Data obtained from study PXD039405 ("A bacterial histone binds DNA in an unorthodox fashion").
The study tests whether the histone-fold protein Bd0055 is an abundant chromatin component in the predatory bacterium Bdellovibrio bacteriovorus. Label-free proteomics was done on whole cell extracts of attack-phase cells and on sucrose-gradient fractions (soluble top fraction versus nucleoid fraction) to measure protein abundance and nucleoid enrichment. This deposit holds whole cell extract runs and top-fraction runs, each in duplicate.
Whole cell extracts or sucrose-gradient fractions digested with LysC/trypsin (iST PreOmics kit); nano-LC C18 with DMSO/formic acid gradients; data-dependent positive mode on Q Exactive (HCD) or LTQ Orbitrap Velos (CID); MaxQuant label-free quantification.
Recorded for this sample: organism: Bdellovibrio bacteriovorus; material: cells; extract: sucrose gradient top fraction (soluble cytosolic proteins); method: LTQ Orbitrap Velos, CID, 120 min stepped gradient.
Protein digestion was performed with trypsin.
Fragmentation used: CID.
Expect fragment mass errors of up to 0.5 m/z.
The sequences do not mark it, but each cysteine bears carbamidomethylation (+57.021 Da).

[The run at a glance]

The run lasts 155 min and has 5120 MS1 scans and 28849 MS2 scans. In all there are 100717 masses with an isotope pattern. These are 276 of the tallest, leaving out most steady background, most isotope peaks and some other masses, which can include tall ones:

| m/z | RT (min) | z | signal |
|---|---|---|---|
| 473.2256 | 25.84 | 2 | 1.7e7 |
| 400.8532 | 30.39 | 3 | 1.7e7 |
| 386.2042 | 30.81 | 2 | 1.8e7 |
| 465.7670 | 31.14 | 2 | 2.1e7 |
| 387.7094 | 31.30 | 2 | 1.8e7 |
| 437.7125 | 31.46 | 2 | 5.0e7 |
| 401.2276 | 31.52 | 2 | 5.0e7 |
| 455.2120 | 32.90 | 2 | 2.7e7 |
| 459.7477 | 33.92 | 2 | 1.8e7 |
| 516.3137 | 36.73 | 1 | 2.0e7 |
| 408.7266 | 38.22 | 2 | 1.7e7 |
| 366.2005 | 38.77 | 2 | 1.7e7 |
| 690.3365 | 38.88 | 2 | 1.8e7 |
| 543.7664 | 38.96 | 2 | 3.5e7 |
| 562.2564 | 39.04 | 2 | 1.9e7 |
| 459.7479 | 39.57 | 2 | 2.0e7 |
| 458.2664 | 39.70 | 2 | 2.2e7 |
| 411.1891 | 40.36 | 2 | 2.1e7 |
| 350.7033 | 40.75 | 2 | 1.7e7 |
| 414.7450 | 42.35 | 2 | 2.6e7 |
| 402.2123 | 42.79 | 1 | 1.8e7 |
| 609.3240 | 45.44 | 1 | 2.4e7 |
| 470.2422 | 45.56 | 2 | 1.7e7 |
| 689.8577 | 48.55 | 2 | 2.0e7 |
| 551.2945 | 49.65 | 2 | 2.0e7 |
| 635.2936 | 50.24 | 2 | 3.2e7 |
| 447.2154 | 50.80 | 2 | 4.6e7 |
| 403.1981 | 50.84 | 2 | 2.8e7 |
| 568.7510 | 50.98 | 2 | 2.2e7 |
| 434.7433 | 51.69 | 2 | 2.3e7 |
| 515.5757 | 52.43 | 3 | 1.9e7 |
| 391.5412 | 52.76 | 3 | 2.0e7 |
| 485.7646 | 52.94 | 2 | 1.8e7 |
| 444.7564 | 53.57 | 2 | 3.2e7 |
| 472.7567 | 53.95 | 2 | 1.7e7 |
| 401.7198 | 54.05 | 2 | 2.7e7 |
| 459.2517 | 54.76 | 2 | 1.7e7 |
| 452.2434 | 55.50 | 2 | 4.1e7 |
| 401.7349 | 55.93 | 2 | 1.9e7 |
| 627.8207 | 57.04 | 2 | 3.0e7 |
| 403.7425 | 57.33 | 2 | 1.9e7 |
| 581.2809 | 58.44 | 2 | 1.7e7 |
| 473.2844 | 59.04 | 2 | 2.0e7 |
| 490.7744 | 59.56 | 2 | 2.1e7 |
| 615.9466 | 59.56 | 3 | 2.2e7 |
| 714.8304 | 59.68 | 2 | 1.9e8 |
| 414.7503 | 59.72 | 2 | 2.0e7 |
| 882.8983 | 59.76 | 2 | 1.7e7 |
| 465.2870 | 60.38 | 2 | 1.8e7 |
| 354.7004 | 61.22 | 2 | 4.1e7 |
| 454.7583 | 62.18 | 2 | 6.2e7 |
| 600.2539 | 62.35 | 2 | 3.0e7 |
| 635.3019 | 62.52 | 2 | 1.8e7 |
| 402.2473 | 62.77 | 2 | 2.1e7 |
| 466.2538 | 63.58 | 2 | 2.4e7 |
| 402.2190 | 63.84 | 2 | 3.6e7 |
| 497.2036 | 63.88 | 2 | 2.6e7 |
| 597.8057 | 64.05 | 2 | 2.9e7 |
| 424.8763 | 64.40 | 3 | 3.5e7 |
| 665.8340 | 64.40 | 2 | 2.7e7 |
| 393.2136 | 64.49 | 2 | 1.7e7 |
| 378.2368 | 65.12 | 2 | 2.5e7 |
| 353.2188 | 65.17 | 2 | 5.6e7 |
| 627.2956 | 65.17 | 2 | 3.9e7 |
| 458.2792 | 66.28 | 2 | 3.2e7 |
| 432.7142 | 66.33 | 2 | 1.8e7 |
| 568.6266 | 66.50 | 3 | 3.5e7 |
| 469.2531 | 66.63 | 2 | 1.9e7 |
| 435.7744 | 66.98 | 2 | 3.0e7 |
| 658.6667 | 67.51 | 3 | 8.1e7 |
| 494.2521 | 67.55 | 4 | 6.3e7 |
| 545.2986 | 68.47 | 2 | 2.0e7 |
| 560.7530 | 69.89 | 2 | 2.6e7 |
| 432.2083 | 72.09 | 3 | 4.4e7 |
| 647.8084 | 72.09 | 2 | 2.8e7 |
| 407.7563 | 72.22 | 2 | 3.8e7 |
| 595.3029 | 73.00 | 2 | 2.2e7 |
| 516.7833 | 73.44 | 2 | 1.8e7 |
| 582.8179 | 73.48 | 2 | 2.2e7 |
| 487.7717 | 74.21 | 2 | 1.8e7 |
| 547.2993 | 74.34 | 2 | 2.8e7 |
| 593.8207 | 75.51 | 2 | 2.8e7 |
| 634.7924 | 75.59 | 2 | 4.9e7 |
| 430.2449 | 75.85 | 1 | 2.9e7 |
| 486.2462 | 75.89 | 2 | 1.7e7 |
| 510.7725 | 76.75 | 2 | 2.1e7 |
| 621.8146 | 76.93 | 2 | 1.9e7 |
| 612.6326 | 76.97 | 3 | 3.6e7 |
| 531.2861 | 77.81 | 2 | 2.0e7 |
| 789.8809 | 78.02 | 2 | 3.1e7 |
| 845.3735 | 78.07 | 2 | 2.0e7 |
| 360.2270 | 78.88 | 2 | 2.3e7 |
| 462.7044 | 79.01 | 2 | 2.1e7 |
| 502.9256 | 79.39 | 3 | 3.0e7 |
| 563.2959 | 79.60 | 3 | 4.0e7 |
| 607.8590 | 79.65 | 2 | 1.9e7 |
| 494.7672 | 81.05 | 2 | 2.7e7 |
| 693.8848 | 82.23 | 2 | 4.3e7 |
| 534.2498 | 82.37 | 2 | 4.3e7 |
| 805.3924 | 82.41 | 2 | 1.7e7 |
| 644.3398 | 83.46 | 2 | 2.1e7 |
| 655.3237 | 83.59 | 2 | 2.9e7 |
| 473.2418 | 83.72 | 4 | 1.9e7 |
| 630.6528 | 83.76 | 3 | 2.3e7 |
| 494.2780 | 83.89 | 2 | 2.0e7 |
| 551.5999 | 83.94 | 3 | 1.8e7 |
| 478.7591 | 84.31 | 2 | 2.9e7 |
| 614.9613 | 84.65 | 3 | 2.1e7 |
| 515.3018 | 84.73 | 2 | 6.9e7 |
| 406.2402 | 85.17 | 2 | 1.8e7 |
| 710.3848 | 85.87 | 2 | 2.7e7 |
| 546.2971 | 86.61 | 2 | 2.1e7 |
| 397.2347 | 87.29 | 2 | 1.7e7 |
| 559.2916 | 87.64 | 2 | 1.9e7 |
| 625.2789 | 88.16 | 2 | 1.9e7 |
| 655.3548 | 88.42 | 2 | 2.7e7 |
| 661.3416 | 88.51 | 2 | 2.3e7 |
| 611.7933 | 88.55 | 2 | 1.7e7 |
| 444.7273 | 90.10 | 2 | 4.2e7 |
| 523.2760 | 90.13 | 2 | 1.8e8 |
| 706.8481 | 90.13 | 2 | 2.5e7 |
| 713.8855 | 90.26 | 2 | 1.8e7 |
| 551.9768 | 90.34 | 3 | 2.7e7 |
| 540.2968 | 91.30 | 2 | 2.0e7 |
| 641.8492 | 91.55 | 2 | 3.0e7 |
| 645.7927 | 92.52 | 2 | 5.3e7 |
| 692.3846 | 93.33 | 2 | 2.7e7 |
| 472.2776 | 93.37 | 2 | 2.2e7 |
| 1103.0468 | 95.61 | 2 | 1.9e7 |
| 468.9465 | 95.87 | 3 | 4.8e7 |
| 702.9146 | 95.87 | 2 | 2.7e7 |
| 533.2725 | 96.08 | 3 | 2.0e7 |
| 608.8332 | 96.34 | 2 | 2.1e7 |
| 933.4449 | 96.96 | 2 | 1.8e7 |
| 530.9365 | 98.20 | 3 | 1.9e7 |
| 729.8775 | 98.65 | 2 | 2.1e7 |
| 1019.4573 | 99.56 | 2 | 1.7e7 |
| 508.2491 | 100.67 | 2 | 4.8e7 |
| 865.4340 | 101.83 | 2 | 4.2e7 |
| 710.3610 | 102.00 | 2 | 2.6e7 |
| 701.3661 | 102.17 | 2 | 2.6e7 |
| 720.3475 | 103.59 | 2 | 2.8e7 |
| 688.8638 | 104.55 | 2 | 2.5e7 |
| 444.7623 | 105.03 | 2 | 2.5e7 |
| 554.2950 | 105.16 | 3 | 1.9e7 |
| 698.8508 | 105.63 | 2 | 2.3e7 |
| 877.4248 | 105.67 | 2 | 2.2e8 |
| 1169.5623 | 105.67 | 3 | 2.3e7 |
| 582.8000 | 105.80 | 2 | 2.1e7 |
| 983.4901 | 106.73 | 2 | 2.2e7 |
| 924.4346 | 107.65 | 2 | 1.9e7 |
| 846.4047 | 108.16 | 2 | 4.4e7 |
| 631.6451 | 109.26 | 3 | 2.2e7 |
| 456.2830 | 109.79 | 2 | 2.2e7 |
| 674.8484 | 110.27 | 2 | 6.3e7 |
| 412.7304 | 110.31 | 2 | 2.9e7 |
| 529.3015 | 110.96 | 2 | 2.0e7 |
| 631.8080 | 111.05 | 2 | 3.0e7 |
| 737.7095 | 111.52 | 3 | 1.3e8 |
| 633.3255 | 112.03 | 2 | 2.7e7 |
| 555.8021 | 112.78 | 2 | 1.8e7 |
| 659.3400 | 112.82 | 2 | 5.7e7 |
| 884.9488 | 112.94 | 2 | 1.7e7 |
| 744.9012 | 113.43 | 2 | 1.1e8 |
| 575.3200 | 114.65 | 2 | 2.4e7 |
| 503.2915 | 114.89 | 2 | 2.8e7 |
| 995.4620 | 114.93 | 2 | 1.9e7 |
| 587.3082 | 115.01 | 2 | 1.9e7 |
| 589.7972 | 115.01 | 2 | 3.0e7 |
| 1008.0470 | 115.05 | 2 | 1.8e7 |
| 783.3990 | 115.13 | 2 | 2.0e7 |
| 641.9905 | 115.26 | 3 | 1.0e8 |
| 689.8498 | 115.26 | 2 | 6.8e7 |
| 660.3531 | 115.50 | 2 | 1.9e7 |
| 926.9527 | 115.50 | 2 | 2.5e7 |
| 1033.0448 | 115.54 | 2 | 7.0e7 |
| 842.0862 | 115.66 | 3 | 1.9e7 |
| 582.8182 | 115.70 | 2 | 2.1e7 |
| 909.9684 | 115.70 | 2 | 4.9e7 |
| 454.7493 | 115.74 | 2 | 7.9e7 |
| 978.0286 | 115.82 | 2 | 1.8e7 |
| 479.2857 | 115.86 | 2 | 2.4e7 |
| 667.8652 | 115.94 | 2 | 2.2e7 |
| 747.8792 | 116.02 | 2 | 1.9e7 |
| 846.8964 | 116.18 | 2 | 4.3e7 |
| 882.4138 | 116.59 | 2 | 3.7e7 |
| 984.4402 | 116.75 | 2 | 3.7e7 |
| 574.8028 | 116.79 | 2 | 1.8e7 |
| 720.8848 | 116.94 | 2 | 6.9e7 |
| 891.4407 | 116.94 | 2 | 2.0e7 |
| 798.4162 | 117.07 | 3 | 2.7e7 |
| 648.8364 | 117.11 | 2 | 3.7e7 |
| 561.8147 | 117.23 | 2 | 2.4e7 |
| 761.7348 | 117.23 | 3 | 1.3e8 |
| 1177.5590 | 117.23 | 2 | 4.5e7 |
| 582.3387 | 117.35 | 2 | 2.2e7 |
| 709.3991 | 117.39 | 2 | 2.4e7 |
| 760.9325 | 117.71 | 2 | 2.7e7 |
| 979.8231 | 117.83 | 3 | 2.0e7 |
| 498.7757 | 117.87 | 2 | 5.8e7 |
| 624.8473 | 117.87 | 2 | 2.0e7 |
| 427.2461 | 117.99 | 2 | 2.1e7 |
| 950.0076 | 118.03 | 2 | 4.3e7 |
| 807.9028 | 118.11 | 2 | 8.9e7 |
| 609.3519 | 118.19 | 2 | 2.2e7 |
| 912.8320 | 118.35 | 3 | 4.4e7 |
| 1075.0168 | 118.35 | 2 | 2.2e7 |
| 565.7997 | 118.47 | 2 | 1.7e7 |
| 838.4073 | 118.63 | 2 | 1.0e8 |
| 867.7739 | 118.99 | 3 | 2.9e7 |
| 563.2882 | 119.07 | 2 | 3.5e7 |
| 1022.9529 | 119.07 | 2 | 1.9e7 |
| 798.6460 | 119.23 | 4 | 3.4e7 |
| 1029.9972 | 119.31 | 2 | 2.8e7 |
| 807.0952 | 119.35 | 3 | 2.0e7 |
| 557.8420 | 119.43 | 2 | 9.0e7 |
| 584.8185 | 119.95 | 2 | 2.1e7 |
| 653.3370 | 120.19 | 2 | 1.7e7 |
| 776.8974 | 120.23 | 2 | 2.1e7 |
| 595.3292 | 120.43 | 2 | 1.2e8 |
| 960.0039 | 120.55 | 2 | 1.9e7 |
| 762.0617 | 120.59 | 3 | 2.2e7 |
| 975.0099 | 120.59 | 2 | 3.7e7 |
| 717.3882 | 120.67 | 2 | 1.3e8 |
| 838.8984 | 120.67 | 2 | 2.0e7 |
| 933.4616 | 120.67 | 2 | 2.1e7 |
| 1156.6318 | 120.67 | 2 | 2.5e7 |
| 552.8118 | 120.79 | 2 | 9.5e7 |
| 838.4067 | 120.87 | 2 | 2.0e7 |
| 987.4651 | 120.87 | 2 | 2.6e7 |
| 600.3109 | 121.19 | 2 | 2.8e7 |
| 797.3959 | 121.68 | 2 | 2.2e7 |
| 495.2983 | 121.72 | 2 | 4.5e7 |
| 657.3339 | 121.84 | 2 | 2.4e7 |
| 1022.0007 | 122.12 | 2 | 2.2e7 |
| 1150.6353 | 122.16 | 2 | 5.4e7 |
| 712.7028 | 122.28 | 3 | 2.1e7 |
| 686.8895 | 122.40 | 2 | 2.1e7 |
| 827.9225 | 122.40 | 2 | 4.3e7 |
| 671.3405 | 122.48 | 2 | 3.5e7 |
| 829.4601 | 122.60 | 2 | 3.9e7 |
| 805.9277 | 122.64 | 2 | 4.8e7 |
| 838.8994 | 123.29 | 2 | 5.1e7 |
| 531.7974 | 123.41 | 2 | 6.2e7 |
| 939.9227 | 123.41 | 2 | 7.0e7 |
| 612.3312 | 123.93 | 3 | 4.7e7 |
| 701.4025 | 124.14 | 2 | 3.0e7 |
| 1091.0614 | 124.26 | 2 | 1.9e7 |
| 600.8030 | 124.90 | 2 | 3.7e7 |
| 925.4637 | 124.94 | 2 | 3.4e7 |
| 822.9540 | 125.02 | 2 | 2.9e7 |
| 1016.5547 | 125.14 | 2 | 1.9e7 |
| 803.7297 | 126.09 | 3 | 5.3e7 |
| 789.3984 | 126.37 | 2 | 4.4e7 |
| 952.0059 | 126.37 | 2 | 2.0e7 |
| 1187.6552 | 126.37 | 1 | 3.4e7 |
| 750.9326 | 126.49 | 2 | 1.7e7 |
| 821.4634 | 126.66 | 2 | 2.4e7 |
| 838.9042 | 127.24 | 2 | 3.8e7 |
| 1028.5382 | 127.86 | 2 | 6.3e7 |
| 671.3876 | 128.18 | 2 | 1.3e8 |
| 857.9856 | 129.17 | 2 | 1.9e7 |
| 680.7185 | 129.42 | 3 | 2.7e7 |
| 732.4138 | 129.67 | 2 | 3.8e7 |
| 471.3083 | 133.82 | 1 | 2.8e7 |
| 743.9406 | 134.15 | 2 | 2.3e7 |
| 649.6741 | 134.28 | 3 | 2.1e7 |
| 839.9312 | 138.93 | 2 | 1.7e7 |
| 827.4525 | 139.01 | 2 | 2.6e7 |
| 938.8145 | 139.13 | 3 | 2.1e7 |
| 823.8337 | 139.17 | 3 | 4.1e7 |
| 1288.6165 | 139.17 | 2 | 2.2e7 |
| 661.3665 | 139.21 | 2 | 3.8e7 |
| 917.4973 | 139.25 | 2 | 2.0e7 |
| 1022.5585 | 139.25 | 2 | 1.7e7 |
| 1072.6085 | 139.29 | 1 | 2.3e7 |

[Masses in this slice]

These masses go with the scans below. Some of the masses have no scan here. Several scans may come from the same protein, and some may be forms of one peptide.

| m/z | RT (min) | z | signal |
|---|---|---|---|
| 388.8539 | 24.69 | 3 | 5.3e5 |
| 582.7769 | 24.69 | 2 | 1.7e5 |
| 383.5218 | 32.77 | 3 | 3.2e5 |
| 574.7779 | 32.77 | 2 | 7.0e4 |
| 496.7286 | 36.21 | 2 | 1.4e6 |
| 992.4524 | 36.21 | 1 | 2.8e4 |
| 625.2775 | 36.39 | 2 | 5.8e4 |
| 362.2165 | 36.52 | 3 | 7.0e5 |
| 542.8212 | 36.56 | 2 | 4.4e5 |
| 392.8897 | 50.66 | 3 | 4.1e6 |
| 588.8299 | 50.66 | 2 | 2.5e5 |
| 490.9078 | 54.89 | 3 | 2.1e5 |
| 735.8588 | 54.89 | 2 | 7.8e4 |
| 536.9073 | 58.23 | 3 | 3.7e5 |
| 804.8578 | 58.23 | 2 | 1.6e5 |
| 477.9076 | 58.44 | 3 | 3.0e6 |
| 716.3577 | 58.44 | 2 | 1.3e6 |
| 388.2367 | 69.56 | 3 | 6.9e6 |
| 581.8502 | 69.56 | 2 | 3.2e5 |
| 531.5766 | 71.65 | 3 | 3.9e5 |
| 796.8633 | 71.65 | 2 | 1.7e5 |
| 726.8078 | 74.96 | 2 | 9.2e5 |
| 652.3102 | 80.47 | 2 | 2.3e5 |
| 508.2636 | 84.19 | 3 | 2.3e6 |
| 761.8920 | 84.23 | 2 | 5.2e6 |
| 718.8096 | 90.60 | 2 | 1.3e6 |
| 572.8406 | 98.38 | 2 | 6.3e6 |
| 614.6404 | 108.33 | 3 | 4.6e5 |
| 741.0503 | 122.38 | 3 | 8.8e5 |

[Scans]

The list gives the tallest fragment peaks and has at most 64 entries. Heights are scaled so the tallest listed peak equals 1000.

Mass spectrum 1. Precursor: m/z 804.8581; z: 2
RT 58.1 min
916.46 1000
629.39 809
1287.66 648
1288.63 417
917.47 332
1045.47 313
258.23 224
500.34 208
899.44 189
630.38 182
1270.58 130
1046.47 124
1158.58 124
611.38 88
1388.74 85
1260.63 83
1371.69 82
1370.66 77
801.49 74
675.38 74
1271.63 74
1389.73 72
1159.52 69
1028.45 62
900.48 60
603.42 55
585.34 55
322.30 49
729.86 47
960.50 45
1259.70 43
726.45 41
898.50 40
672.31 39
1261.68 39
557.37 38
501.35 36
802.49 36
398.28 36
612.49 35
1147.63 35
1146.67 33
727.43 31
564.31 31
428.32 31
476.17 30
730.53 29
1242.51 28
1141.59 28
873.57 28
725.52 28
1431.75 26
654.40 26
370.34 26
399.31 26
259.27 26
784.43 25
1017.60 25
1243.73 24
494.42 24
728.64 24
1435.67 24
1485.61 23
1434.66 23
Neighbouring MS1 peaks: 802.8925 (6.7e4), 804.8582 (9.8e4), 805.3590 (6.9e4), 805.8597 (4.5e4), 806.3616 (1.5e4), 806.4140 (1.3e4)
Candidates: {"RQNWSEDEIEM[+15.9949]R": 0.99}
From: Dephospho-CoA kinase (coaE, Q6MIK8)
Peak labels:
322.30	y2+
399.31	b3+
557.37	a4+
564.31	y4+
585.34	b4+
654.40	b5-H2O+
672.31	b5+
675.38	y5-H2O+
784.43	b6-NH3+
801.49	b6+
802.49	b6+ M+1
898.50	b7-H2O+
899.44	b7-NH3+
900.48	b7-NH3+ M+1
916.46	b7+
917.47	b7+ M+1
1028.45	b8-NH3+
1045.47	b8+
1046.47	b8+ M+1
1141.59	b9-NH3+
1158.58	b9+
1159.52	b9+ M+1
1259.70	a10+
1270.58	b10-NH3+
1271.63	b10-NH3+ M+1
1287.66	b10+
1288.63	b10+ M+1
1435.67	y11-NH3+

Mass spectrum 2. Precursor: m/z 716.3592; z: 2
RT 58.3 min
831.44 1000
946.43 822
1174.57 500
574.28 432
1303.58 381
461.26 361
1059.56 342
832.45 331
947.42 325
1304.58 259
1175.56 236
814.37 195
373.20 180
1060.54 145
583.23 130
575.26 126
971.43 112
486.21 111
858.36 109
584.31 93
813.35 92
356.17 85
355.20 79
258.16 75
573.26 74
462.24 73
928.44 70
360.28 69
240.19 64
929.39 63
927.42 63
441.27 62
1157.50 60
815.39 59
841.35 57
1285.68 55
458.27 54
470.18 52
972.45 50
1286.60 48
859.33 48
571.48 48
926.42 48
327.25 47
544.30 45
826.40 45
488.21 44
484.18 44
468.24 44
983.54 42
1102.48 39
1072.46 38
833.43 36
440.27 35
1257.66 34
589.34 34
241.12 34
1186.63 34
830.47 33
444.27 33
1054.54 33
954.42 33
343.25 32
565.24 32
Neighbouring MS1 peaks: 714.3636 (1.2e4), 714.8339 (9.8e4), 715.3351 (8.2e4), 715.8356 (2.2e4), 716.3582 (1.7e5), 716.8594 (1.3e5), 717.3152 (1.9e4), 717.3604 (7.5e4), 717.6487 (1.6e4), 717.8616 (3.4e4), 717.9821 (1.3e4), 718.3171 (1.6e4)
Candidates: {"KEDIDQEITNAR": 0.99}
From: Uncharacterized protein (Bd2005, Q6MLK3)
Peak labels:
240.19	b2-H2O+
258.16	b2+
355.20	b3-H2O+
356.17	b3-NH3+
360.28	y3+
373.20	b3+
444.27	y4-NH3+
458.27	a4+
461.26	y4+
462.24	y4+ M+1
468.24	b4-H2O+
486.21	b4+
573.26	a5+
574.28	y5+
575.26	y5+ M+1
583.23	b5-H2O+
813.35	y7-H2O+
814.37	y7-NH3+
815.39	y7-NH3+ M+1
830.47	a7+
831.44	y7+
832.45	y7+ M+1
841.35	b7-NH3+
858.36	b7+
859.33	b7+ M+1
928.44	y8-H2O+
946.43	y8+
947.42	y8+ M+1
954.42	b8-NH3+
971.43	b8+
972.45	b8+ M+1
1054.54	b9-H2O+
1059.56	y9+
1060.54	y9+ M+1
1072.46	b9+
1157.50	y10-NH3+
1174.57	y10+
1175.56	y10+ M+1
1186.63	b10+
1257.66	b11+
1285.68	y11-H2O+
1303.58	y11+
1304.58	y11+ M+1

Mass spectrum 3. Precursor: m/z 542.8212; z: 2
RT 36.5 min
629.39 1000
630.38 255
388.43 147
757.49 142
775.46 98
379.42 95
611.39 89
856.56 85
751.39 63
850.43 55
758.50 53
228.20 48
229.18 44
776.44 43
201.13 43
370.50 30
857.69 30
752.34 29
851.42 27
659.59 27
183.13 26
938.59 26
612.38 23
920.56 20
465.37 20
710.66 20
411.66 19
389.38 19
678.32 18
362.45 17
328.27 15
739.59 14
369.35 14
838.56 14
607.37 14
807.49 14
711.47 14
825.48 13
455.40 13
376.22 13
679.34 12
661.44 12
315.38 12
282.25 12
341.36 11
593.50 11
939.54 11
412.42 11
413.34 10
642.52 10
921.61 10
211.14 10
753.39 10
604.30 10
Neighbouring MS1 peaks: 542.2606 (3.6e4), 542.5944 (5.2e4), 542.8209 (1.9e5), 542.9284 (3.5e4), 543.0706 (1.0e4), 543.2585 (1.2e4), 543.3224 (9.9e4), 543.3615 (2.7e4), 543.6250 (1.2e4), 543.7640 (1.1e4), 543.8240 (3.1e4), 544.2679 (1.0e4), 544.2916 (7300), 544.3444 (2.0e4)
Candidates: {"EVVKPGSAGLK": 0.99}
From: Dephospho-CoA kinase (coaE, Q6MIK8)
Peak labels:
201.13	a2+
379.42	y8++
388.43	y4+
389.38	y4+ M+1
611.39	y7-H2O+
629.39	y7+
630.38	y7+ M+1
751.39	b8-NH3+
752.34	b8-NH3+ M+1
757.49	y8+
758.50	y8+ M+1
856.56	y9+
857.69	y9+ M+1
920.56	b10-H2O+

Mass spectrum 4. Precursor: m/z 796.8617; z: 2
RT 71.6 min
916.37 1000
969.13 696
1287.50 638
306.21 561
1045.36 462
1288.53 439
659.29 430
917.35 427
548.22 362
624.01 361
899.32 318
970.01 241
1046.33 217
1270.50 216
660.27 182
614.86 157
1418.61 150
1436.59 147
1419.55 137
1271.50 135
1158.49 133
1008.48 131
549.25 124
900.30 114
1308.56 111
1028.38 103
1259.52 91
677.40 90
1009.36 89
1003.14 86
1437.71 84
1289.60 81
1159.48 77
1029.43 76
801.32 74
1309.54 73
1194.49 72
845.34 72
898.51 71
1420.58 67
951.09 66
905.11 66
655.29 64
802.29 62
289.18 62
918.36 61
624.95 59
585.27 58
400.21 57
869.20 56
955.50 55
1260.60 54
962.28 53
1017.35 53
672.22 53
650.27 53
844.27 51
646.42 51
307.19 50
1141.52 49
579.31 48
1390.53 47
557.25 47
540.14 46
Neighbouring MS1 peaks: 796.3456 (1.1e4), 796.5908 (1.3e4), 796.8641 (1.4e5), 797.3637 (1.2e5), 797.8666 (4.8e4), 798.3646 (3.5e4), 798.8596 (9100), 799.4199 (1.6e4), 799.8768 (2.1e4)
Relative to scan 1, this peptide measures about 15.99 Da lighter. Recurring here: scan 1's b4+, b5+, b6+, b7+, b8+, b9+ and b10+. Moved by the same mass: scan 1's y2+ to 306.21, y4+ to 548.22.
Candidates: {"RQNWSEDEIEMR": 0.99}
From: Dephospho-CoA kinase (coaE, Q6MIK8)
Peak labels:
289.18	y2-NH3+
306.21	y2+
548.22	y4+
549.25	y4+ M+1
557.25	a4+
585.27	b4+
655.29	b5-NH3+
659.29	y5-H2O+
672.22	b5+
677.40	y5+
801.32	b6+
898.51	b7-H2O+
899.32	b7-NH3+
900.30	b7-NH3+ M+1
916.37	b7+
917.35	b7+ M+1
1008.48	y8+
1009.36	y8+ M+1
1017.35	a8+
1028.38	b8-NH3+
1029.43	b8-NH3+ M+1
1045.36	b8+
1046.33	b8+ M+1
1141.52	b9-NH3+
1158.49	b9+
1159.48	b9+ M+1
1194.49	y9+
1259.52	a10+
1270.50	b10-NH3+
1271.50	b10-NH3+ M+1
1287.50	b10+
1288.53	b10+ M+1
1308.56	y10+
1309.54	y10+ M+1
1390.53	a11+
1418.61	b11+
1436.59	y11+
1437.71	y11+ M+1

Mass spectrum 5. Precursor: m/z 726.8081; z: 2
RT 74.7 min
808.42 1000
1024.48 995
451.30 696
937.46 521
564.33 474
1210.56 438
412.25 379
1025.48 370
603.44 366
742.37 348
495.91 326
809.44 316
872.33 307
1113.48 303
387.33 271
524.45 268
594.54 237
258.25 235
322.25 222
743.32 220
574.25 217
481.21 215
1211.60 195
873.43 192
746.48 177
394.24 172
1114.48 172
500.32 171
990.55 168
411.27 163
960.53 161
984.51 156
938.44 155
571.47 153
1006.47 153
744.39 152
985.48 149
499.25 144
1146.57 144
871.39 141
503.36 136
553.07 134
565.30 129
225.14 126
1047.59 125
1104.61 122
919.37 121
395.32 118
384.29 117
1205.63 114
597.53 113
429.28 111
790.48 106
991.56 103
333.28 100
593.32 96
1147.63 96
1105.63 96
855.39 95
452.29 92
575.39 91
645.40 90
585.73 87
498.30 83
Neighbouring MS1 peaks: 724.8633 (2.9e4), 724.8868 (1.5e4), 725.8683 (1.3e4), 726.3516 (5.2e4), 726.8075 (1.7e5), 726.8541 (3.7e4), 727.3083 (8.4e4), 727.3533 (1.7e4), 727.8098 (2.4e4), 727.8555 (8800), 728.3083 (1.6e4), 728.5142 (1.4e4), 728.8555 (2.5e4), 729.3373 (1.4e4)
Compared with scan 1, the neutral mass is about 156.10 Da lighter. Recurring here: that scan's y2+ and y4+. Moved by the same mass: scan 1's b4+ to 429.28 (b3+ here), b6+ to 645.40 (b5+ here).
Candidates: {"QNWSEDEIEM[+15.9949]R": 0.99}
From: Dephospho-CoA kinase (coaE, Q6MIK8)
Peak labels:
225.14	b2-H2O+
322.25	y2+
411.27	b3-H2O+
412.25	b3-NH3+
429.28	b3+
451.30	y3+
452.29	y3+ M+1
498.30	b4-H2O+
499.25	b4-NH3+
564.33	y4+
565.30	y4+ M+1
645.40	b5+
742.37	b6-H2O+
808.42	y6+
809.44	y6+ M+1
871.39	b7-H2O+
872.33	b7-NH3+
873.43	b7-NH3+ M+1
937.46	y7+
938.44	y7+ M+1
984.51	b8-H2O+
1006.47	y8-H2O+
1024.48	y8+
1025.48	y8+ M+1
1113.48	b9-H2O+
1210.56	y9+
1211.60	y9+ M+1

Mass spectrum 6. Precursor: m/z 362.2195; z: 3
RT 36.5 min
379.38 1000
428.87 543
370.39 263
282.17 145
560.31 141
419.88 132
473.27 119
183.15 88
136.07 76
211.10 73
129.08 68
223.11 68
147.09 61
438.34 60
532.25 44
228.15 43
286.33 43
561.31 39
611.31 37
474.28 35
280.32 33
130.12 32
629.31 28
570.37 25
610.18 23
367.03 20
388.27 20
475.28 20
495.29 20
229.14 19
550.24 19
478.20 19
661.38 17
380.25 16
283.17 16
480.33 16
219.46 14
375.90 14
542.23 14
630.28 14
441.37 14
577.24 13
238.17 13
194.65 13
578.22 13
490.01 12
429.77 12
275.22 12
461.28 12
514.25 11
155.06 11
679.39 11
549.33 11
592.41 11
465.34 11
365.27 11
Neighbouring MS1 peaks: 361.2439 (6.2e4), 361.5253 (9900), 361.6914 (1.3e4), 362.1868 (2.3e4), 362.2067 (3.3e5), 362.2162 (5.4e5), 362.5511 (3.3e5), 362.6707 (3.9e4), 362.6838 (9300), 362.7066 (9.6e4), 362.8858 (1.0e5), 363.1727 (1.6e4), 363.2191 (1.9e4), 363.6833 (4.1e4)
Candidates: {"EVVKPGSAGLK": 0.99}
From: Dephospho-CoA kinase (coaE, Q6MIK8)
Peak labels:
129.08	y1-H2O+
147.09	y1+
211.10	b2-H2O+
286.33	y9+++
370.39	y8-H2O++ or y4-H2O+
379.38	y8++
419.88	y9-H2O++
428.87	y9++
438.34	b4-H2O+
532.25	y6+
610.18	b6+
611.31	y7-H2O+
629.31	y7+
630.28	y7+ M+1

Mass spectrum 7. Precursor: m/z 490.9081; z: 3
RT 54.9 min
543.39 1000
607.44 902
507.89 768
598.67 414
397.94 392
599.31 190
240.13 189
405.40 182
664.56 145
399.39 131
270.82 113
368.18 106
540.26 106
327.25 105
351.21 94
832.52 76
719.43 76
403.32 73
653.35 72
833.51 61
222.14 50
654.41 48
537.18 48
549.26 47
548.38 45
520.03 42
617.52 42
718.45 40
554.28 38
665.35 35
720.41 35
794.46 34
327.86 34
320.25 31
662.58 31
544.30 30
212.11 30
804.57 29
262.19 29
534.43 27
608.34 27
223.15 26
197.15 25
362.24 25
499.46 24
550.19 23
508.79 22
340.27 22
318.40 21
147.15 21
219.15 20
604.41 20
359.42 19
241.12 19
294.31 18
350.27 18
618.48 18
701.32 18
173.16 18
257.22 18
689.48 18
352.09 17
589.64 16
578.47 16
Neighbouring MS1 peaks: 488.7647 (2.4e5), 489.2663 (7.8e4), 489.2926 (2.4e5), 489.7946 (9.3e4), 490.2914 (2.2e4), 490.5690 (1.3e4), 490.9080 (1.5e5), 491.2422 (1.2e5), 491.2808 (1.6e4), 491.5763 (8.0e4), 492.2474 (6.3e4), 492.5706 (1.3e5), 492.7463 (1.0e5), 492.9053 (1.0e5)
Candidates: {"EQQADFVLHNNR": 0.99}
From: Dephospho-CoA kinase (coaE, Q6MIK8)
Peak labels:
240.13	b2-H2O+
270.82	y4++
327.25	y5++
351.21	b6-H2O++
368.18	b3-H2O+
399.39	y10-H2O+++
403.32	y3+
405.40	y10+++
507.89	y8++
540.26	y4+
543.39	y9++
554.28	b5-H2O+
607.44	y10++
653.35	y5+
719.43	b6+
720.41	b6+ M+1

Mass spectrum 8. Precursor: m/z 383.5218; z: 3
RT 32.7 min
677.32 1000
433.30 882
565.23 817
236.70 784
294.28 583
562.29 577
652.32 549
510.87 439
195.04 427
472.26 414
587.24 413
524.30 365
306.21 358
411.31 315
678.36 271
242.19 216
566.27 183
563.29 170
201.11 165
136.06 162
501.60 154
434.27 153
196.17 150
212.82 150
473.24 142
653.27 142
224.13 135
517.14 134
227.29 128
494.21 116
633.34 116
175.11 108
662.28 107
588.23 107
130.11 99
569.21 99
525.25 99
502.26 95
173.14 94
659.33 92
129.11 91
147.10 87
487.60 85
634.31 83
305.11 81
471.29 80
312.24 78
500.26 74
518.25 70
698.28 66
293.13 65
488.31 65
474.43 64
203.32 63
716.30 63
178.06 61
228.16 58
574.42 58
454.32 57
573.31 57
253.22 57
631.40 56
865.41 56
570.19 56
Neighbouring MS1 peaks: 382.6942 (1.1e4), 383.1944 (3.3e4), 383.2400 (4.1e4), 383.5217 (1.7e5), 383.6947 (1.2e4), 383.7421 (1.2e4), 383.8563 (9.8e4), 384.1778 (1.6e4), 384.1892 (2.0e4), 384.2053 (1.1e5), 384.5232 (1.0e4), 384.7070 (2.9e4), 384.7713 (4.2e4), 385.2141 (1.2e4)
Candidates: {"RLYEDMGHK": 0.99}
From: Dephospho-CoA kinase (coaE, Q6MIK8)
Peak labels:
129.11	a1+ or y1-H2O+
130.11	y1-NH3+
136.06	imm(Y)
147.10	y1+
236.70	y4++
242.19	a2+
253.22	b2-NH3+
294.28	y5++
433.30	b3+ or b7++
472.26	y4+
473.24	y4+ M+1
501.60	b8++
562.29	b4+
563.29	b4+ M+1
569.21	y5-H2O+
587.24	y5+
588.23	y5+ M+1
659.33	b5-H2O+
677.32	b5+
678.36	b5+ M+1
698.28	y6-H2O+
716.30	y6+
865.41	b7+

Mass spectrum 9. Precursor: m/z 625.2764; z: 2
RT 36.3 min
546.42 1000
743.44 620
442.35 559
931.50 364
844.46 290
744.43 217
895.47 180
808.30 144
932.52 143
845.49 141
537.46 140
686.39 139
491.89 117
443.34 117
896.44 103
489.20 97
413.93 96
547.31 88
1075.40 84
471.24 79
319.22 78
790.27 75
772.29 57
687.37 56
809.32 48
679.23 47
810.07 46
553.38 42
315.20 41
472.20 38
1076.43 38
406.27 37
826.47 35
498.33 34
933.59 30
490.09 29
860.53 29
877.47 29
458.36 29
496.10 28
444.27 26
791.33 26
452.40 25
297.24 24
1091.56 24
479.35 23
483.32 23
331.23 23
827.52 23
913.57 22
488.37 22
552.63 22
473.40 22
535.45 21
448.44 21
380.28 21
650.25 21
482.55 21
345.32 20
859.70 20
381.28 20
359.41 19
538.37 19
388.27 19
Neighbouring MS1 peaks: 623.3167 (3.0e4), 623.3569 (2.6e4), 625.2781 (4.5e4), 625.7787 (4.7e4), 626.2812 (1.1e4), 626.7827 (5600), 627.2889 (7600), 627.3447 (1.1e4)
Candidates: {"SACSTGDEPAVR": 0.99}
From: Nucleotide sugar epimerase/dehydratase (wbpM, Q6MMD5)
Peak labels:
319.22	b3+
345.32	y3+
388.27	b4-H2O+
406.27	b4+
413.93	y8-H2O++
442.35	y4+
443.34	y4+ M+1
489.20	b5-H2O+
490.09	b5-H2O+ M+1
537.46	y10-H2O++
546.42	y10++
553.38	y5-H2O+
679.23	b7+
686.39	y6+
687.37	y6+ M+1
743.44	y7+
744.43	y7+ M+1
790.27	b8-H2O+
791.33	b8-H2O+ M+1
808.30	b8+
809.32	b8+ M+1
826.47	y8-H2O+
844.46	y8+
845.49	y8+ M+1
913.57	y9-H2O+
931.50	y9+
932.52	y9+ M+1
1075.40	b11+
1076.43	b11+ M+1
1091.56	y10+

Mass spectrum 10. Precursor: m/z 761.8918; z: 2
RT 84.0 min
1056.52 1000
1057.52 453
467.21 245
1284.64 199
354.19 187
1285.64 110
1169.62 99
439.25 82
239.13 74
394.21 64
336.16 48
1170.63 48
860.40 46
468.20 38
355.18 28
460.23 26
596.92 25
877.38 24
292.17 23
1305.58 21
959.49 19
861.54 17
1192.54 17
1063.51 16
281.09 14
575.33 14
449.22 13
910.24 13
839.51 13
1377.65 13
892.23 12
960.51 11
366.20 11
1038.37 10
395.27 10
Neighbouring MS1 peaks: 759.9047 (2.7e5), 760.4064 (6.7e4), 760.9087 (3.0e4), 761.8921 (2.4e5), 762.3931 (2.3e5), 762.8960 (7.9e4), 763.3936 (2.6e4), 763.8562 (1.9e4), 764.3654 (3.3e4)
Candidates: {"THDIPVVDADEIAK": 0.99}
From: Dephospho-CoA kinase (coaE, Q6MIK8)
Peak labels:
239.13	b2+
336.16	b3-H2O+
354.19	b3+
355.18	b3+ M+1
439.25	a4+
449.22	b4-H2O+
460.23	y4+
467.21	b4+
468.20	b4+ M+1
575.33	y5+
596.92	b11++
860.40	y8+
861.54	y8+ M+1
877.38	b8+
1056.52	y10+
1057.52	y10+ M+1
1063.51	b10+
1169.62	y11+
1170.63	y11+ M+1
1192.54	b11+
1284.64	y12+
1285.64	y12+ M+1
1305.58	b12+

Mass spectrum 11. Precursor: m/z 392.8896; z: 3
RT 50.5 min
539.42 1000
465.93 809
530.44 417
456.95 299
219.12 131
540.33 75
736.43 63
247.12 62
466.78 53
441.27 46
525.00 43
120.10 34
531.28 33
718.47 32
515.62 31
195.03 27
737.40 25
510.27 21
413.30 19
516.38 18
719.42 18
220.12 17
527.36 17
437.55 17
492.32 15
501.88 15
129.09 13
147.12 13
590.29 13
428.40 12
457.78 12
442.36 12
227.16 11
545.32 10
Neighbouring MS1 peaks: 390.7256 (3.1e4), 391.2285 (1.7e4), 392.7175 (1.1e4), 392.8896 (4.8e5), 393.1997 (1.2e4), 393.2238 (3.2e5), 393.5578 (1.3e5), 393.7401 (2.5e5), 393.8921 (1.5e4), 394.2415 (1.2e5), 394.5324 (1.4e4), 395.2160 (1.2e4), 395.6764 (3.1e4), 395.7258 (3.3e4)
Candidates: {"VFGHPELLHK": 0.99}
From: Dephospho-CoA kinase (coaE, Q6MIK8)
Peak labels:
120.10	imm(F)
219.12	a2+
247.12	b2+
441.27	b4+
442.36	b4+ M+1
456.95	y8-H2O++
465.93	y8++
510.27	y4+
515.62	b9++
530.44	y9-H2O++
539.42	y9++
718.47	y6-H2O+
719.42	y6-H2O+ M+1
736.43	y6+
737.40	y6+ M+1

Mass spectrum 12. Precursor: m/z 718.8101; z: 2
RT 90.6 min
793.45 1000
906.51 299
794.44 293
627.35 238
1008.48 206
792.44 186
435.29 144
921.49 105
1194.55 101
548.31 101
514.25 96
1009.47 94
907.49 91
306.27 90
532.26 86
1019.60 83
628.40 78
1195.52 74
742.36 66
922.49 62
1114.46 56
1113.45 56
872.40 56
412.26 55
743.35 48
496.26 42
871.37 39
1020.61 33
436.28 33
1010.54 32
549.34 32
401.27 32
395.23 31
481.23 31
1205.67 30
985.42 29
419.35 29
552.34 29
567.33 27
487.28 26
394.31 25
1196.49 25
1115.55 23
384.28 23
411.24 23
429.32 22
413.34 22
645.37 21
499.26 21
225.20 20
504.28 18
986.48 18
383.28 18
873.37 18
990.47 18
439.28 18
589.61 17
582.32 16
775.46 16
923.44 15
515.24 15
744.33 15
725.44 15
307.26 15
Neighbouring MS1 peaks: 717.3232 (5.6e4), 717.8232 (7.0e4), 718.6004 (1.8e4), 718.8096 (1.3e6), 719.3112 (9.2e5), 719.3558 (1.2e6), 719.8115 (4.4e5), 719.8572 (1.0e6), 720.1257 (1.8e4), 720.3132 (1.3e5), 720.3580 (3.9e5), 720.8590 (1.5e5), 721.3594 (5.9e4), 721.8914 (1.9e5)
Against scan 5, the neutral mass is about 16.00 Da lighter. Recurring here: scan 5's b3+ and b5+. Shifted by that mass: that scan's y2+ to 306.27, y3+ to 435.29, y4+ to 548.31, y6+ to 792.44, y7+ to 921.49.
Candidates: {"QNWSEDEIEMR": 0.99}
From: Dephospho-CoA kinase (coaE, Q6MIK8)
Peak labels:
225.20	b2-H2O+
306.27	y2+
401.27	a3+
411.24	b3-H2O+
412.26	b3-NH3+
413.34	b3-NH3+ M+1
429.32	b3+
435.29	y3+
436.28	y3+ M+1
499.26	b4-NH3+
548.31	y4+
549.34	y4+ M+1
627.35	b5-H2O+
645.37	b5+
742.36	b6-H2O+
792.44	y6+
871.37	b7-H2O+
872.40	b7-NH3+
873.37	b7-NH3+ M+1
921.49	y7+
922.49	y7+ M+1
985.42	b8-NH3+
986.48	b8-NH3+ M+1
990.47	y8-H2O+
1008.48	y8+
1009.47	y8+ M+1
1113.45	b9-H2O+
1114.46	b9-NH3+
1115.55	b9-NH3+ M+1
1194.55	y9+
1195.52	y9+ M+1

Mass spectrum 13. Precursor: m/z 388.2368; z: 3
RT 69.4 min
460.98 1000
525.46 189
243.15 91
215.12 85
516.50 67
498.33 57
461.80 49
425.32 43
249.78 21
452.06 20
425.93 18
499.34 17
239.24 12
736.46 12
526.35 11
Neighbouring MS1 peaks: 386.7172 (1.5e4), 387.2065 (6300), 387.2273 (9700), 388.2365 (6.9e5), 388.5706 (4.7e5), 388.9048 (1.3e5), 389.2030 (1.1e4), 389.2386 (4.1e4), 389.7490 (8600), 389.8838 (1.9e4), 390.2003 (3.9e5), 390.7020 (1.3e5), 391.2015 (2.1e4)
Candidates: {"LEAITHPLIR": 0.99}
From: Dephospho-CoA kinase (coaE, Q6MIK8)
Peak labels:
215.12	a2+
243.15	b2+
249.78	y4++
425.32	y7++
460.98	y8++
498.33	y4+
499.34	y4+ M+1
516.50	y9-H2O++
525.46	y9++
736.46	y6+

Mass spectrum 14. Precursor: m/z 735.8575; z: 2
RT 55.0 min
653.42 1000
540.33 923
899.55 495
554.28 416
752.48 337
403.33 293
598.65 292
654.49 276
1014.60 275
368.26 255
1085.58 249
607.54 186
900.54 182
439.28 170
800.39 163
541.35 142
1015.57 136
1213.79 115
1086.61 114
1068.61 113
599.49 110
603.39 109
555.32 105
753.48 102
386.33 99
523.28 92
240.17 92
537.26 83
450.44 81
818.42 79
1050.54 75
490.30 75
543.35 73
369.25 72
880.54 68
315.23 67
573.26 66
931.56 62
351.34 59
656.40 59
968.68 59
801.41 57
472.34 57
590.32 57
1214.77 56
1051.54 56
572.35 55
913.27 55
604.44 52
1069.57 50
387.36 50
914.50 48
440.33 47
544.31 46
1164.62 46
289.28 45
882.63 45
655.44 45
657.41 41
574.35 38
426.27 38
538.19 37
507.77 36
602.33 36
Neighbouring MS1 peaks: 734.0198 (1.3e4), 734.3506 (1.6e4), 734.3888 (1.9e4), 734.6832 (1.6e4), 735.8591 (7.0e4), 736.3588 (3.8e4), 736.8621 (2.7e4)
The same neutral mass as scan 7, in a different charge state and at about the same time. Recurring here: that scan's y3+, y4+, y5+, y9++ and y10++.
Candidates: {"EQQADFVLHNNR": 0.99}
From: Dephospho-CoA kinase (coaE, Q6MIK8)
Peak labels:
240.17	b2-H2O+
289.28	y2+
368.26	b3-H2O+
386.33	b3+
403.33	y3+
439.28	b4-H2O+
450.44	y7++
523.28	y4-NH3+
540.33	y4+
541.35	y4+ M+1
543.35	y9++
554.28	b5-H2O+
572.35	b5+
607.54	y10++
653.42	y5+
654.49	y5+ M+1
752.48	y6+
753.48	y6+ M+1
800.39	b7-H2O+
818.42	b7+
882.63	y7-NH3+
899.55	y7+
900.54	y7+ M+1
931.56	b8+
1014.60	y8+
1015.57	y8+ M+1
1050.54	b9-H2O+
1068.61	b9+
1069.57	b9+ M+1
1085.58	y9+
1086.61	y9+ M+1
1164.62	b10-H2O+
1213.79	y10+
1214.77	y10+ M+1

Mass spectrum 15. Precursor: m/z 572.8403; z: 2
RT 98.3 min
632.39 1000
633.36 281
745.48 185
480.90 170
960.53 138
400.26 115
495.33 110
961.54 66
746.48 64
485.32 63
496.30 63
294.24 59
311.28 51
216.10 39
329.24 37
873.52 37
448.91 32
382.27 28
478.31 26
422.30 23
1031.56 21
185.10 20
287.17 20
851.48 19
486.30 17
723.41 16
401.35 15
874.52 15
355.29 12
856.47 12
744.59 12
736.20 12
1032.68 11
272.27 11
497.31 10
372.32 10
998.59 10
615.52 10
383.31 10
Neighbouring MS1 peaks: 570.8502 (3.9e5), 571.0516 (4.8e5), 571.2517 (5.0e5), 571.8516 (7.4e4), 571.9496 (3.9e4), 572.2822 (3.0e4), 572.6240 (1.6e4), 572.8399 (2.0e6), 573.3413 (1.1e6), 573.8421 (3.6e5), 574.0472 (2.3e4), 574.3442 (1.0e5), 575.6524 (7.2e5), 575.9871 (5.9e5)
Candidates: {"IASQIPIQFK": 0.50, "IASQIPLQFK": 0.50}
I/L variants: identical fragment masses.
From: Dephospho-CoA kinase (coaE, Q6MIK8)
Peak labels, assuming the first:
185.10	b2+
294.24	y2+
382.27	b4-H2O+
400.26	b4+
401.35	b4+ M+1
422.30	y3+
480.90	y8++
485.32	a5+
495.33	b5-H2O+
632.39	y5+
633.36	y5+ M+1
723.41	b7+
745.48	y6+
746.48	y6+ M+1
851.48	b8+
873.52	y7+
874.52	y7+ M+1
960.53	y8+
961.54	y8+ M+1
998.59	b9+
1031.56	y9+
1032.68	y9+ M+1

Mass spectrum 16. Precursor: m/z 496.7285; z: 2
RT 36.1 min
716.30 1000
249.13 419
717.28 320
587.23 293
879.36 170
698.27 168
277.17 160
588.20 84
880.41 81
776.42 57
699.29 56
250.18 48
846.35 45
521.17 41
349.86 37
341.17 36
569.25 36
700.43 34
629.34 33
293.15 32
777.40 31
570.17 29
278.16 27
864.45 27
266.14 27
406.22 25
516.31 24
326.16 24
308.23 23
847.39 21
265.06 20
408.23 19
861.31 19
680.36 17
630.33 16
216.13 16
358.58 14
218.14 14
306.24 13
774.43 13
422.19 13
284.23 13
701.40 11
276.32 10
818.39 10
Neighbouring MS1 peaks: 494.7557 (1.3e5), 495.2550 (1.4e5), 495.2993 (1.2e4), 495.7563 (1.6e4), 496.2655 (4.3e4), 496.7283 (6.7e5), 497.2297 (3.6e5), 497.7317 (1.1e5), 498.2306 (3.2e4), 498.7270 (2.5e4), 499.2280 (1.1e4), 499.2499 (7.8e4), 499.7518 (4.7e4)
Against scan 8, the neutral mass is about 156.10 Da lighter. Recurring here: that scan's y5+ and y6+. Moved by the same mass: that scan's b4+ to 406.22 (b3+ here), b5+ to 521.17 (b4+ here).
Candidates: {"LYEDMGHK": 0.99}
From: Dephospho-CoA kinase (coaE, Q6MIK8)
Peak labels:
249.13	a2+
266.14	y2-H2O+
277.17	b2+
341.17	y3+
406.22	b3+
521.17	b4+
569.25	y5-H2O+
587.23	y5+
588.20	y5+ M+1
698.27	y6-H2O+
716.30	y6+
717.28	y6+ M+1
846.35	b7+
847.39	b7+ M+1
879.36	y7+
880.41	y7+ M+1

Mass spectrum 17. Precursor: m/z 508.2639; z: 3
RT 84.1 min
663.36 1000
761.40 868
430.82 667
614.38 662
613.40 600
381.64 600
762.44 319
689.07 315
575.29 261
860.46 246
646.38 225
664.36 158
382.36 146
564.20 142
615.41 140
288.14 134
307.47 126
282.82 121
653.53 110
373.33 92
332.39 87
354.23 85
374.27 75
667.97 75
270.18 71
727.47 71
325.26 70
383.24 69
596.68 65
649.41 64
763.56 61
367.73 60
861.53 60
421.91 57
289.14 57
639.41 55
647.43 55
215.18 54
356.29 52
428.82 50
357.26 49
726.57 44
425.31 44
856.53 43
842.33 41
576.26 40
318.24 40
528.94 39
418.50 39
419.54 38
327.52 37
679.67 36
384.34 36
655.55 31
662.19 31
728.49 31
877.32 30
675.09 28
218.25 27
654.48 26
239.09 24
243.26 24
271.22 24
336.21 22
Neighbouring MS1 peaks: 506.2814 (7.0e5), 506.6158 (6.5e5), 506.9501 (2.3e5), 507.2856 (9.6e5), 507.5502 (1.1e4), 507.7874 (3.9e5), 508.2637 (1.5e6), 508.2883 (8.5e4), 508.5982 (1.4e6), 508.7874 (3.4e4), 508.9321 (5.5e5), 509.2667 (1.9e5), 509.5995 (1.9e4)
The same neutral mass as scan 10, in a different charge state and at about the same time. Shared peaks include that scan's b2+, b3+, y5+ and y8+.
Candidates: {"THDIPVVDADEIAK": 0.99}
From: Dephospho-CoA kinase (coaE, Q6MIK8)
Peak labels:
218.25	y2+
239.09	b2+
282.82	b5++
288.14	y5++
332.39	b6++
354.23	b3+
381.64	b7++ or y7++
430.82	y8++
528.94	y10++
564.20	b5+
575.29	y5+
576.26	y5+ M+1
646.38	y6+
647.43	y6+ M+1
653.53	b12++
663.36	b6+
664.36	b6+ M+1
689.07	b13++
761.40	y7+
860.46	y8+
861.53	y8+ M+1

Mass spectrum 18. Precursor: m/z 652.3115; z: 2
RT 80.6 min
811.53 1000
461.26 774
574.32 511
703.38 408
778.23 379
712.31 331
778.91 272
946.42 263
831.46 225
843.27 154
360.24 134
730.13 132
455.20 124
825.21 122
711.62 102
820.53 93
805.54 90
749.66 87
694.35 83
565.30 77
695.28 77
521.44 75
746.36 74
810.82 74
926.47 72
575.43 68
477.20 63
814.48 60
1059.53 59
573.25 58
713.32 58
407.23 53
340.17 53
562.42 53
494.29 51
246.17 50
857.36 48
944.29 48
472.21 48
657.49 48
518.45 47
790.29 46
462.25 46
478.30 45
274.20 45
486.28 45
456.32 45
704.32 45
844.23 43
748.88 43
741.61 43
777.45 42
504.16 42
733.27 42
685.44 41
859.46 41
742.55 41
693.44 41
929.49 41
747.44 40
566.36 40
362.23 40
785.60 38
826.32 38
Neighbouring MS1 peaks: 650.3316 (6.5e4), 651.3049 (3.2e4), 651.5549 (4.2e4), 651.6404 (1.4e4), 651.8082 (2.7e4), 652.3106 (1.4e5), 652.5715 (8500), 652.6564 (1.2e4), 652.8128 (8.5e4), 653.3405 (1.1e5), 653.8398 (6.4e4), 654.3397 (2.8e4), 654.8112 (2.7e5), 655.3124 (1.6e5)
Relative to scan 2, the neutral mass is about 128.10 Da lighter. Shared peaks include scan 2's y3+, y4+, y5+, y7+, y8+ and y9+. Shifted by that mass: that scan's b8+ to 843.27 (b7+ here).
Candidates: {"EDIDQEITNAR": 0.99}
From: Uncharacterized protein (Bd2005, Q6MLK3)
Peak labels:
246.17	y2+
340.17	b3-H2O+
360.24	y3+
455.20	b4-H2O+
456.32	b4-H2O+ M+1
461.26	y4+
462.25	y4+ M+1
573.25	a5+
574.32	y5+
575.43	y5+ M+1
685.44	y6-H2O+
703.38	y6+
704.32	y6+ M+1
712.31	b6-H2O+
814.48	y7-NH3+
831.46	y7+
843.27	b7+
844.23	b7+ M+1
926.47	b8-H2O+
929.49	y8-NH3+
946.42	y8+
1059.53	y9+

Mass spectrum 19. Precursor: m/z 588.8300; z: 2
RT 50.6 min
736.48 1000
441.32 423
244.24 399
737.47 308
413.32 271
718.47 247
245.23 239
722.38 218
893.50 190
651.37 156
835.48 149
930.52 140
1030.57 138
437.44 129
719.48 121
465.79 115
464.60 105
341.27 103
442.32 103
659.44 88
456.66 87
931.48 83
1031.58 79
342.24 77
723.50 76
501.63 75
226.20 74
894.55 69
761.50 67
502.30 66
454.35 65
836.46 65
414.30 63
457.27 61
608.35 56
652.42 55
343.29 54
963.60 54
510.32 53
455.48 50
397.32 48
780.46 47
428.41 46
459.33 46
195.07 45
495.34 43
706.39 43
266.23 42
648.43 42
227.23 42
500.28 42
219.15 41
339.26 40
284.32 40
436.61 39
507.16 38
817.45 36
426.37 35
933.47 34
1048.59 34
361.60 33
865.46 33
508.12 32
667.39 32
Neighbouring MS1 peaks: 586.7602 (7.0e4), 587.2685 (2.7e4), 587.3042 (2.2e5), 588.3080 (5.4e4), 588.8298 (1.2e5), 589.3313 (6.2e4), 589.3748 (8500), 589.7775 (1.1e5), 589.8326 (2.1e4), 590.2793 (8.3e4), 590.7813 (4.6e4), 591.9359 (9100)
Same neutral mass as scan 11, at another charge and at about the same time. The peaks in common include scan 11's b4+, y4+, y6+ and y8++.
Candidates: {"VFGHPELLHK": 0.99}
From: Dephospho-CoA kinase (coaE, Q6MIK8)
Peak labels:
219.15	a2+
266.23	y2-H2O+
284.32	y2+
397.32	y3+
413.32	a4+
437.44	y7++
441.32	b4+
442.32	b4+ M+1
465.79	y8++
510.32	y4+
667.39	b6+
718.47	y6-H2O+
719.48	y6-H2O+ M+1
736.48	y6+
737.47	y6+ M+1
780.46	b7+
865.46	a8+
893.50	b8+
894.55	b8+ M+1
930.52	y8+
931.48	y8+ M+1
1030.57	b9+
1031.58	b9+ M+1

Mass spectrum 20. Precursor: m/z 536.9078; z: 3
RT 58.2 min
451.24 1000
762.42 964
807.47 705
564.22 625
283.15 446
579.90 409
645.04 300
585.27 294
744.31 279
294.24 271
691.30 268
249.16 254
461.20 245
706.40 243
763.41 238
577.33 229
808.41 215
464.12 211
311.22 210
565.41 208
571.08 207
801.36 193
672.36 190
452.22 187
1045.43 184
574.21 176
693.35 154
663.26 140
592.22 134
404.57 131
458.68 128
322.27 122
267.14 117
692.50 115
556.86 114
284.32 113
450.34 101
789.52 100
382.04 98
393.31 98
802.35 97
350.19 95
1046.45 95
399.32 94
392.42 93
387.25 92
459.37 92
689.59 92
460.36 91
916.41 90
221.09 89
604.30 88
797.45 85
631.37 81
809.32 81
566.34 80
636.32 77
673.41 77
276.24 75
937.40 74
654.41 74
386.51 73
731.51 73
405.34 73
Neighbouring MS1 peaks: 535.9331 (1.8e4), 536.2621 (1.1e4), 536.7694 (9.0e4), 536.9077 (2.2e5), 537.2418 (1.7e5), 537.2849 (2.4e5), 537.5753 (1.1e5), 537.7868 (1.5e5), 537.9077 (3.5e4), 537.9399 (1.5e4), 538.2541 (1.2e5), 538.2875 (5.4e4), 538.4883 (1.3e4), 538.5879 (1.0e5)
The same neutral mass as scan 1, at another charge and at about the same time. Recurring here: that scan's b3+, b4+, b5+, b6+, b7+, b8+, y2+ and y4+.
Candidates: {"RQNWSEDEIEM[+15.9949]R": 0.99}
From: Dephospho-CoA kinase (coaE, Q6MIK8)
Peak labels:
267.14	b2-H2O+
322.27	y2+
399.32	b3+
451.24	y3+
452.22	y3+ M+1
458.68	b7++
564.22	y4+
565.41	y4+ M+1
579.90	b9++
585.27	b4+
663.26	y10++
672.36	b5+
673.41	b5+ M+1
693.35	y5+
801.36	b6+
802.35	b6+ M+1
916.41	b7+
937.40	y7+
1045.43	b8+
1046.45	b8+ M+1

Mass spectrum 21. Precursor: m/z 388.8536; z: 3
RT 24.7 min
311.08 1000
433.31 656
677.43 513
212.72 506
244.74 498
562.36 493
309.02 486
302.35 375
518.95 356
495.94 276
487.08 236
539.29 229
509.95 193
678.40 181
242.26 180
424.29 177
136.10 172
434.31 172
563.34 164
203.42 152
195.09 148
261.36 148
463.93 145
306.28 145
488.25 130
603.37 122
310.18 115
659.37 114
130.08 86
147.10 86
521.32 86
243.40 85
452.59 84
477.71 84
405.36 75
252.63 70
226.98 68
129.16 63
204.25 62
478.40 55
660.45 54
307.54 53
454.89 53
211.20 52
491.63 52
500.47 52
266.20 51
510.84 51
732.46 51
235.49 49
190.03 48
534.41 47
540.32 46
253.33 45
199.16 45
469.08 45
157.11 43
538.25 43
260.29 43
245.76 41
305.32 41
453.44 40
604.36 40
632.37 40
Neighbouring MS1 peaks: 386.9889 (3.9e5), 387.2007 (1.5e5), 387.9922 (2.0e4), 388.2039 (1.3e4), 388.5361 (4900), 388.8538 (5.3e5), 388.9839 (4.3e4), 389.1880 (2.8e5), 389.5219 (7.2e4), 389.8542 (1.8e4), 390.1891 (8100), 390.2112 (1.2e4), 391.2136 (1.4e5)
Compared with scan 8, this peptide measures about 16.00 Da heavier. The peaks in common include scan 8's b4+, b5+ and y1+. Shifted by that mass, divided by the ion's charge: scan 8's b8++ to 509.95, y4++ to 244.74, y5+ to 603.37, y5++ to 302.35, y6+ to 732.46.
Candidates: {"RLYEDM[+15.9949]GHK": 0.95}
From: Dephospho-CoA kinase (coaE, Q6MIK8)
Peak labels:
130.08	y1-NH3+
136.10	imm(Y)
147.10	y1+
242.26	a2+
244.74	y4++
266.20	y2-H2O+
302.35	y5++
405.36	a3+
433.31	b3+
434.31	b3+ M+1
495.94	y8-H2O++
509.95	b8++
562.36	b4+
563.34	b4+ M+1
603.37	y5+
604.36	y5+ M+1
659.37	b5-H2O+
660.45	b5-H2O+ M+1
677.43	b5+
678.40	b5+ M+1
732.46	y6+

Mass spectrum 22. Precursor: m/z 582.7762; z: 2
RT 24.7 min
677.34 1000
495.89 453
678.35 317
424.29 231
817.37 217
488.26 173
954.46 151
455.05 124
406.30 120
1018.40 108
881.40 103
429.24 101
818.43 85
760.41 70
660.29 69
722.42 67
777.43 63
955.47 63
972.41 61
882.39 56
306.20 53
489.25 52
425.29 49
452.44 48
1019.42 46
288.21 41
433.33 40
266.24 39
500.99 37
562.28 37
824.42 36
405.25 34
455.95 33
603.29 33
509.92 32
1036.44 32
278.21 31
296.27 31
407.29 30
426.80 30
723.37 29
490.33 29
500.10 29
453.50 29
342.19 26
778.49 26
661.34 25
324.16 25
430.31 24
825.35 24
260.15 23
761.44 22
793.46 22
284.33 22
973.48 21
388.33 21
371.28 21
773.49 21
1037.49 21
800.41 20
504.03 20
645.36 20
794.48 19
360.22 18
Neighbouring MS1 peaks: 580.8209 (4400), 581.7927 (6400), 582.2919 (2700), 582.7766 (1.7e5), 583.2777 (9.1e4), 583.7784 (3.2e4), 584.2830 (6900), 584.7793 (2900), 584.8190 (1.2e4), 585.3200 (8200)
Same neutral mass as scan 21, in a different charge state and at about the same time. Recurring here: that scan's b3+, b4+, b5+ and y5+.
Candidates: {"RLYEDM[+15.9949]GHK": 0.99}
From: Dephospho-CoA kinase (coaE, Q6MIK8)
Peak labels:
266.24	y2-H2O+
284.33	y2+
324.16	y3-NH3+
405.25	a3+
433.33	b3+
488.26	y4+
489.25	y4+ M+1
495.89	y8-H2O++
562.28	b4+
603.29	y5+
660.29	b5-NH3+
661.34	b5-NH3+ M+1
677.34	b5+
678.35	b5+ M+1
824.42	b6+
825.35	b6+ M+1
881.40	b7+
882.39	b7+ M+1
1018.40	b8+
1019.42	b8+ M+1

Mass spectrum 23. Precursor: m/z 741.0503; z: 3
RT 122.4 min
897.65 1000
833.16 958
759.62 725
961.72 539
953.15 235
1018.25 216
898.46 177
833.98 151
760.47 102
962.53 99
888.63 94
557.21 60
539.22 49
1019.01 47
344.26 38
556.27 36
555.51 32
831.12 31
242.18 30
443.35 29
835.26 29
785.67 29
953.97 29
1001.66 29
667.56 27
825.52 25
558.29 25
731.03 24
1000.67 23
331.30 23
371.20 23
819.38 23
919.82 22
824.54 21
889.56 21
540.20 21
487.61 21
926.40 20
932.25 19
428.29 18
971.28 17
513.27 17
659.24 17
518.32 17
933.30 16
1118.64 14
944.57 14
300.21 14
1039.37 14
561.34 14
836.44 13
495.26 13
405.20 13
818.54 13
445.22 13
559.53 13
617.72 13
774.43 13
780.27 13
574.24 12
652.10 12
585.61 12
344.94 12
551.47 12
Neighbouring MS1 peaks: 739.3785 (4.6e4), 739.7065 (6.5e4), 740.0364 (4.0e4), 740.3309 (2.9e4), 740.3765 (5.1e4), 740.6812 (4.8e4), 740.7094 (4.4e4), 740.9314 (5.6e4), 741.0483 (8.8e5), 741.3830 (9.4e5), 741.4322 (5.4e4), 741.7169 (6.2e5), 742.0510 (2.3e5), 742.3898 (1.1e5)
Candidates: {"SVIQEFGPEFLTADGALDRR": 0.98}
From: Dephospho-CoA kinase (coaE, Q6MIK8)
Peak labels:
331.30	y2+
344.26	y6++
539.22	b5-H2O+
557.21	b5+
558.29	b5+ M+1
731.03	y13++
759.62	y14++
833.16	y15++
888.63	b17++ or y16-H2O++
897.65	y16++
961.72	y17++
1018.25	y18++

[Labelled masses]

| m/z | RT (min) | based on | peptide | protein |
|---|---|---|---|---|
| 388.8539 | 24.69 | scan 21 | RLYEDM[+15.9949]GHK | coaE |
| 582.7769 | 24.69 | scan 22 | RLYEDM[+15.9949]GHK | coaE |
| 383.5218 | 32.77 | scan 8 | RLYEDMGHK | coaE |
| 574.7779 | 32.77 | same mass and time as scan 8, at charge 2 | RLYEDMGHK | coaE |
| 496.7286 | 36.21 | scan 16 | LYEDMGHK | coaE |
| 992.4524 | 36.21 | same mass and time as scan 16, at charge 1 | LYEDMGHK | coaE |
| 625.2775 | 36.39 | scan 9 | SACSTGDEPAVR | wbpM |
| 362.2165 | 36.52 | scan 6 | EVVKPGSAGLK | coaE |
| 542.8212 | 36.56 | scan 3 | EVVKPGSAGLK | coaE |
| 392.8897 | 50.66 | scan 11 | VFGHPELLHK | coaE |
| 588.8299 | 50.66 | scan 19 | VFGHPELLHK | coaE |
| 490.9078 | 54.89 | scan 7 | EQQADFVLHNNR | coaE |
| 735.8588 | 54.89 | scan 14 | EQQADFVLHNNR | coaE |
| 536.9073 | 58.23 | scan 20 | RQNWSEDEIEM[+15.9949]R | coaE |
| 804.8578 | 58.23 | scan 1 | RQNWSEDEIEM[+15.9949]R | coaE |
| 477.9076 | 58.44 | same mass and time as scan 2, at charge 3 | KEDIDQEITNAR | Uncharacterized protein (Q6MLK3) |
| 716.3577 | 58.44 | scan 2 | KEDIDQEITNAR | Uncharacterized protein (Q6MLK3) |
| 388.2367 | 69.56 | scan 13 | LEAITHPLIR | coaE |
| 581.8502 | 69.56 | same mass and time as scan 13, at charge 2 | LEAITHPLIR | coaE |
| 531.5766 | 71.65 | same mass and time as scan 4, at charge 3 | RQNWSEDEIEMR | coaE |
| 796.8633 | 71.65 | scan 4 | RQNWSEDEIEMR | coaE |
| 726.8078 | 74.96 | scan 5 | QNWSEDEIEM[+15.9949]R | coaE |
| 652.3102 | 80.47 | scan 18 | EDIDQEITNAR | Uncharacterized protein (Q6MLK3) |
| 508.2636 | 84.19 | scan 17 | THDIPVVDADEIAK | coaE |
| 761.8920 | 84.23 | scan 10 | THDIPVVDADEIAK | coaE |
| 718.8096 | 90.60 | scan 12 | QNWSEDEIEMR | coaE |
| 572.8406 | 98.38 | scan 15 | IASQIPIQFK (I or L uncertain) | coaE |
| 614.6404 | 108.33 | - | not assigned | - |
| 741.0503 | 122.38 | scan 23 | SVIQEFGPEFLTADGALDRR | coaE |

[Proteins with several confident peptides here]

- Scans 1, 3, 4, 5, 6, 7, 8, 10, 11, 12, 13, 14, 15, 16, 17, 19, 20, 21, 22 and 23: 11 peptides of Dephospho-CoA kinase (coaE, Q6MIK8). These scans cover residues 23-67, 73-92, 100-108 and 145-178 of its 201 residues.
- Scans 2 and 18: 2 peptides of Uncharacterized protein (Bd2005, Q6MLK3). These scans cover residues 46-57 of its 325 residues.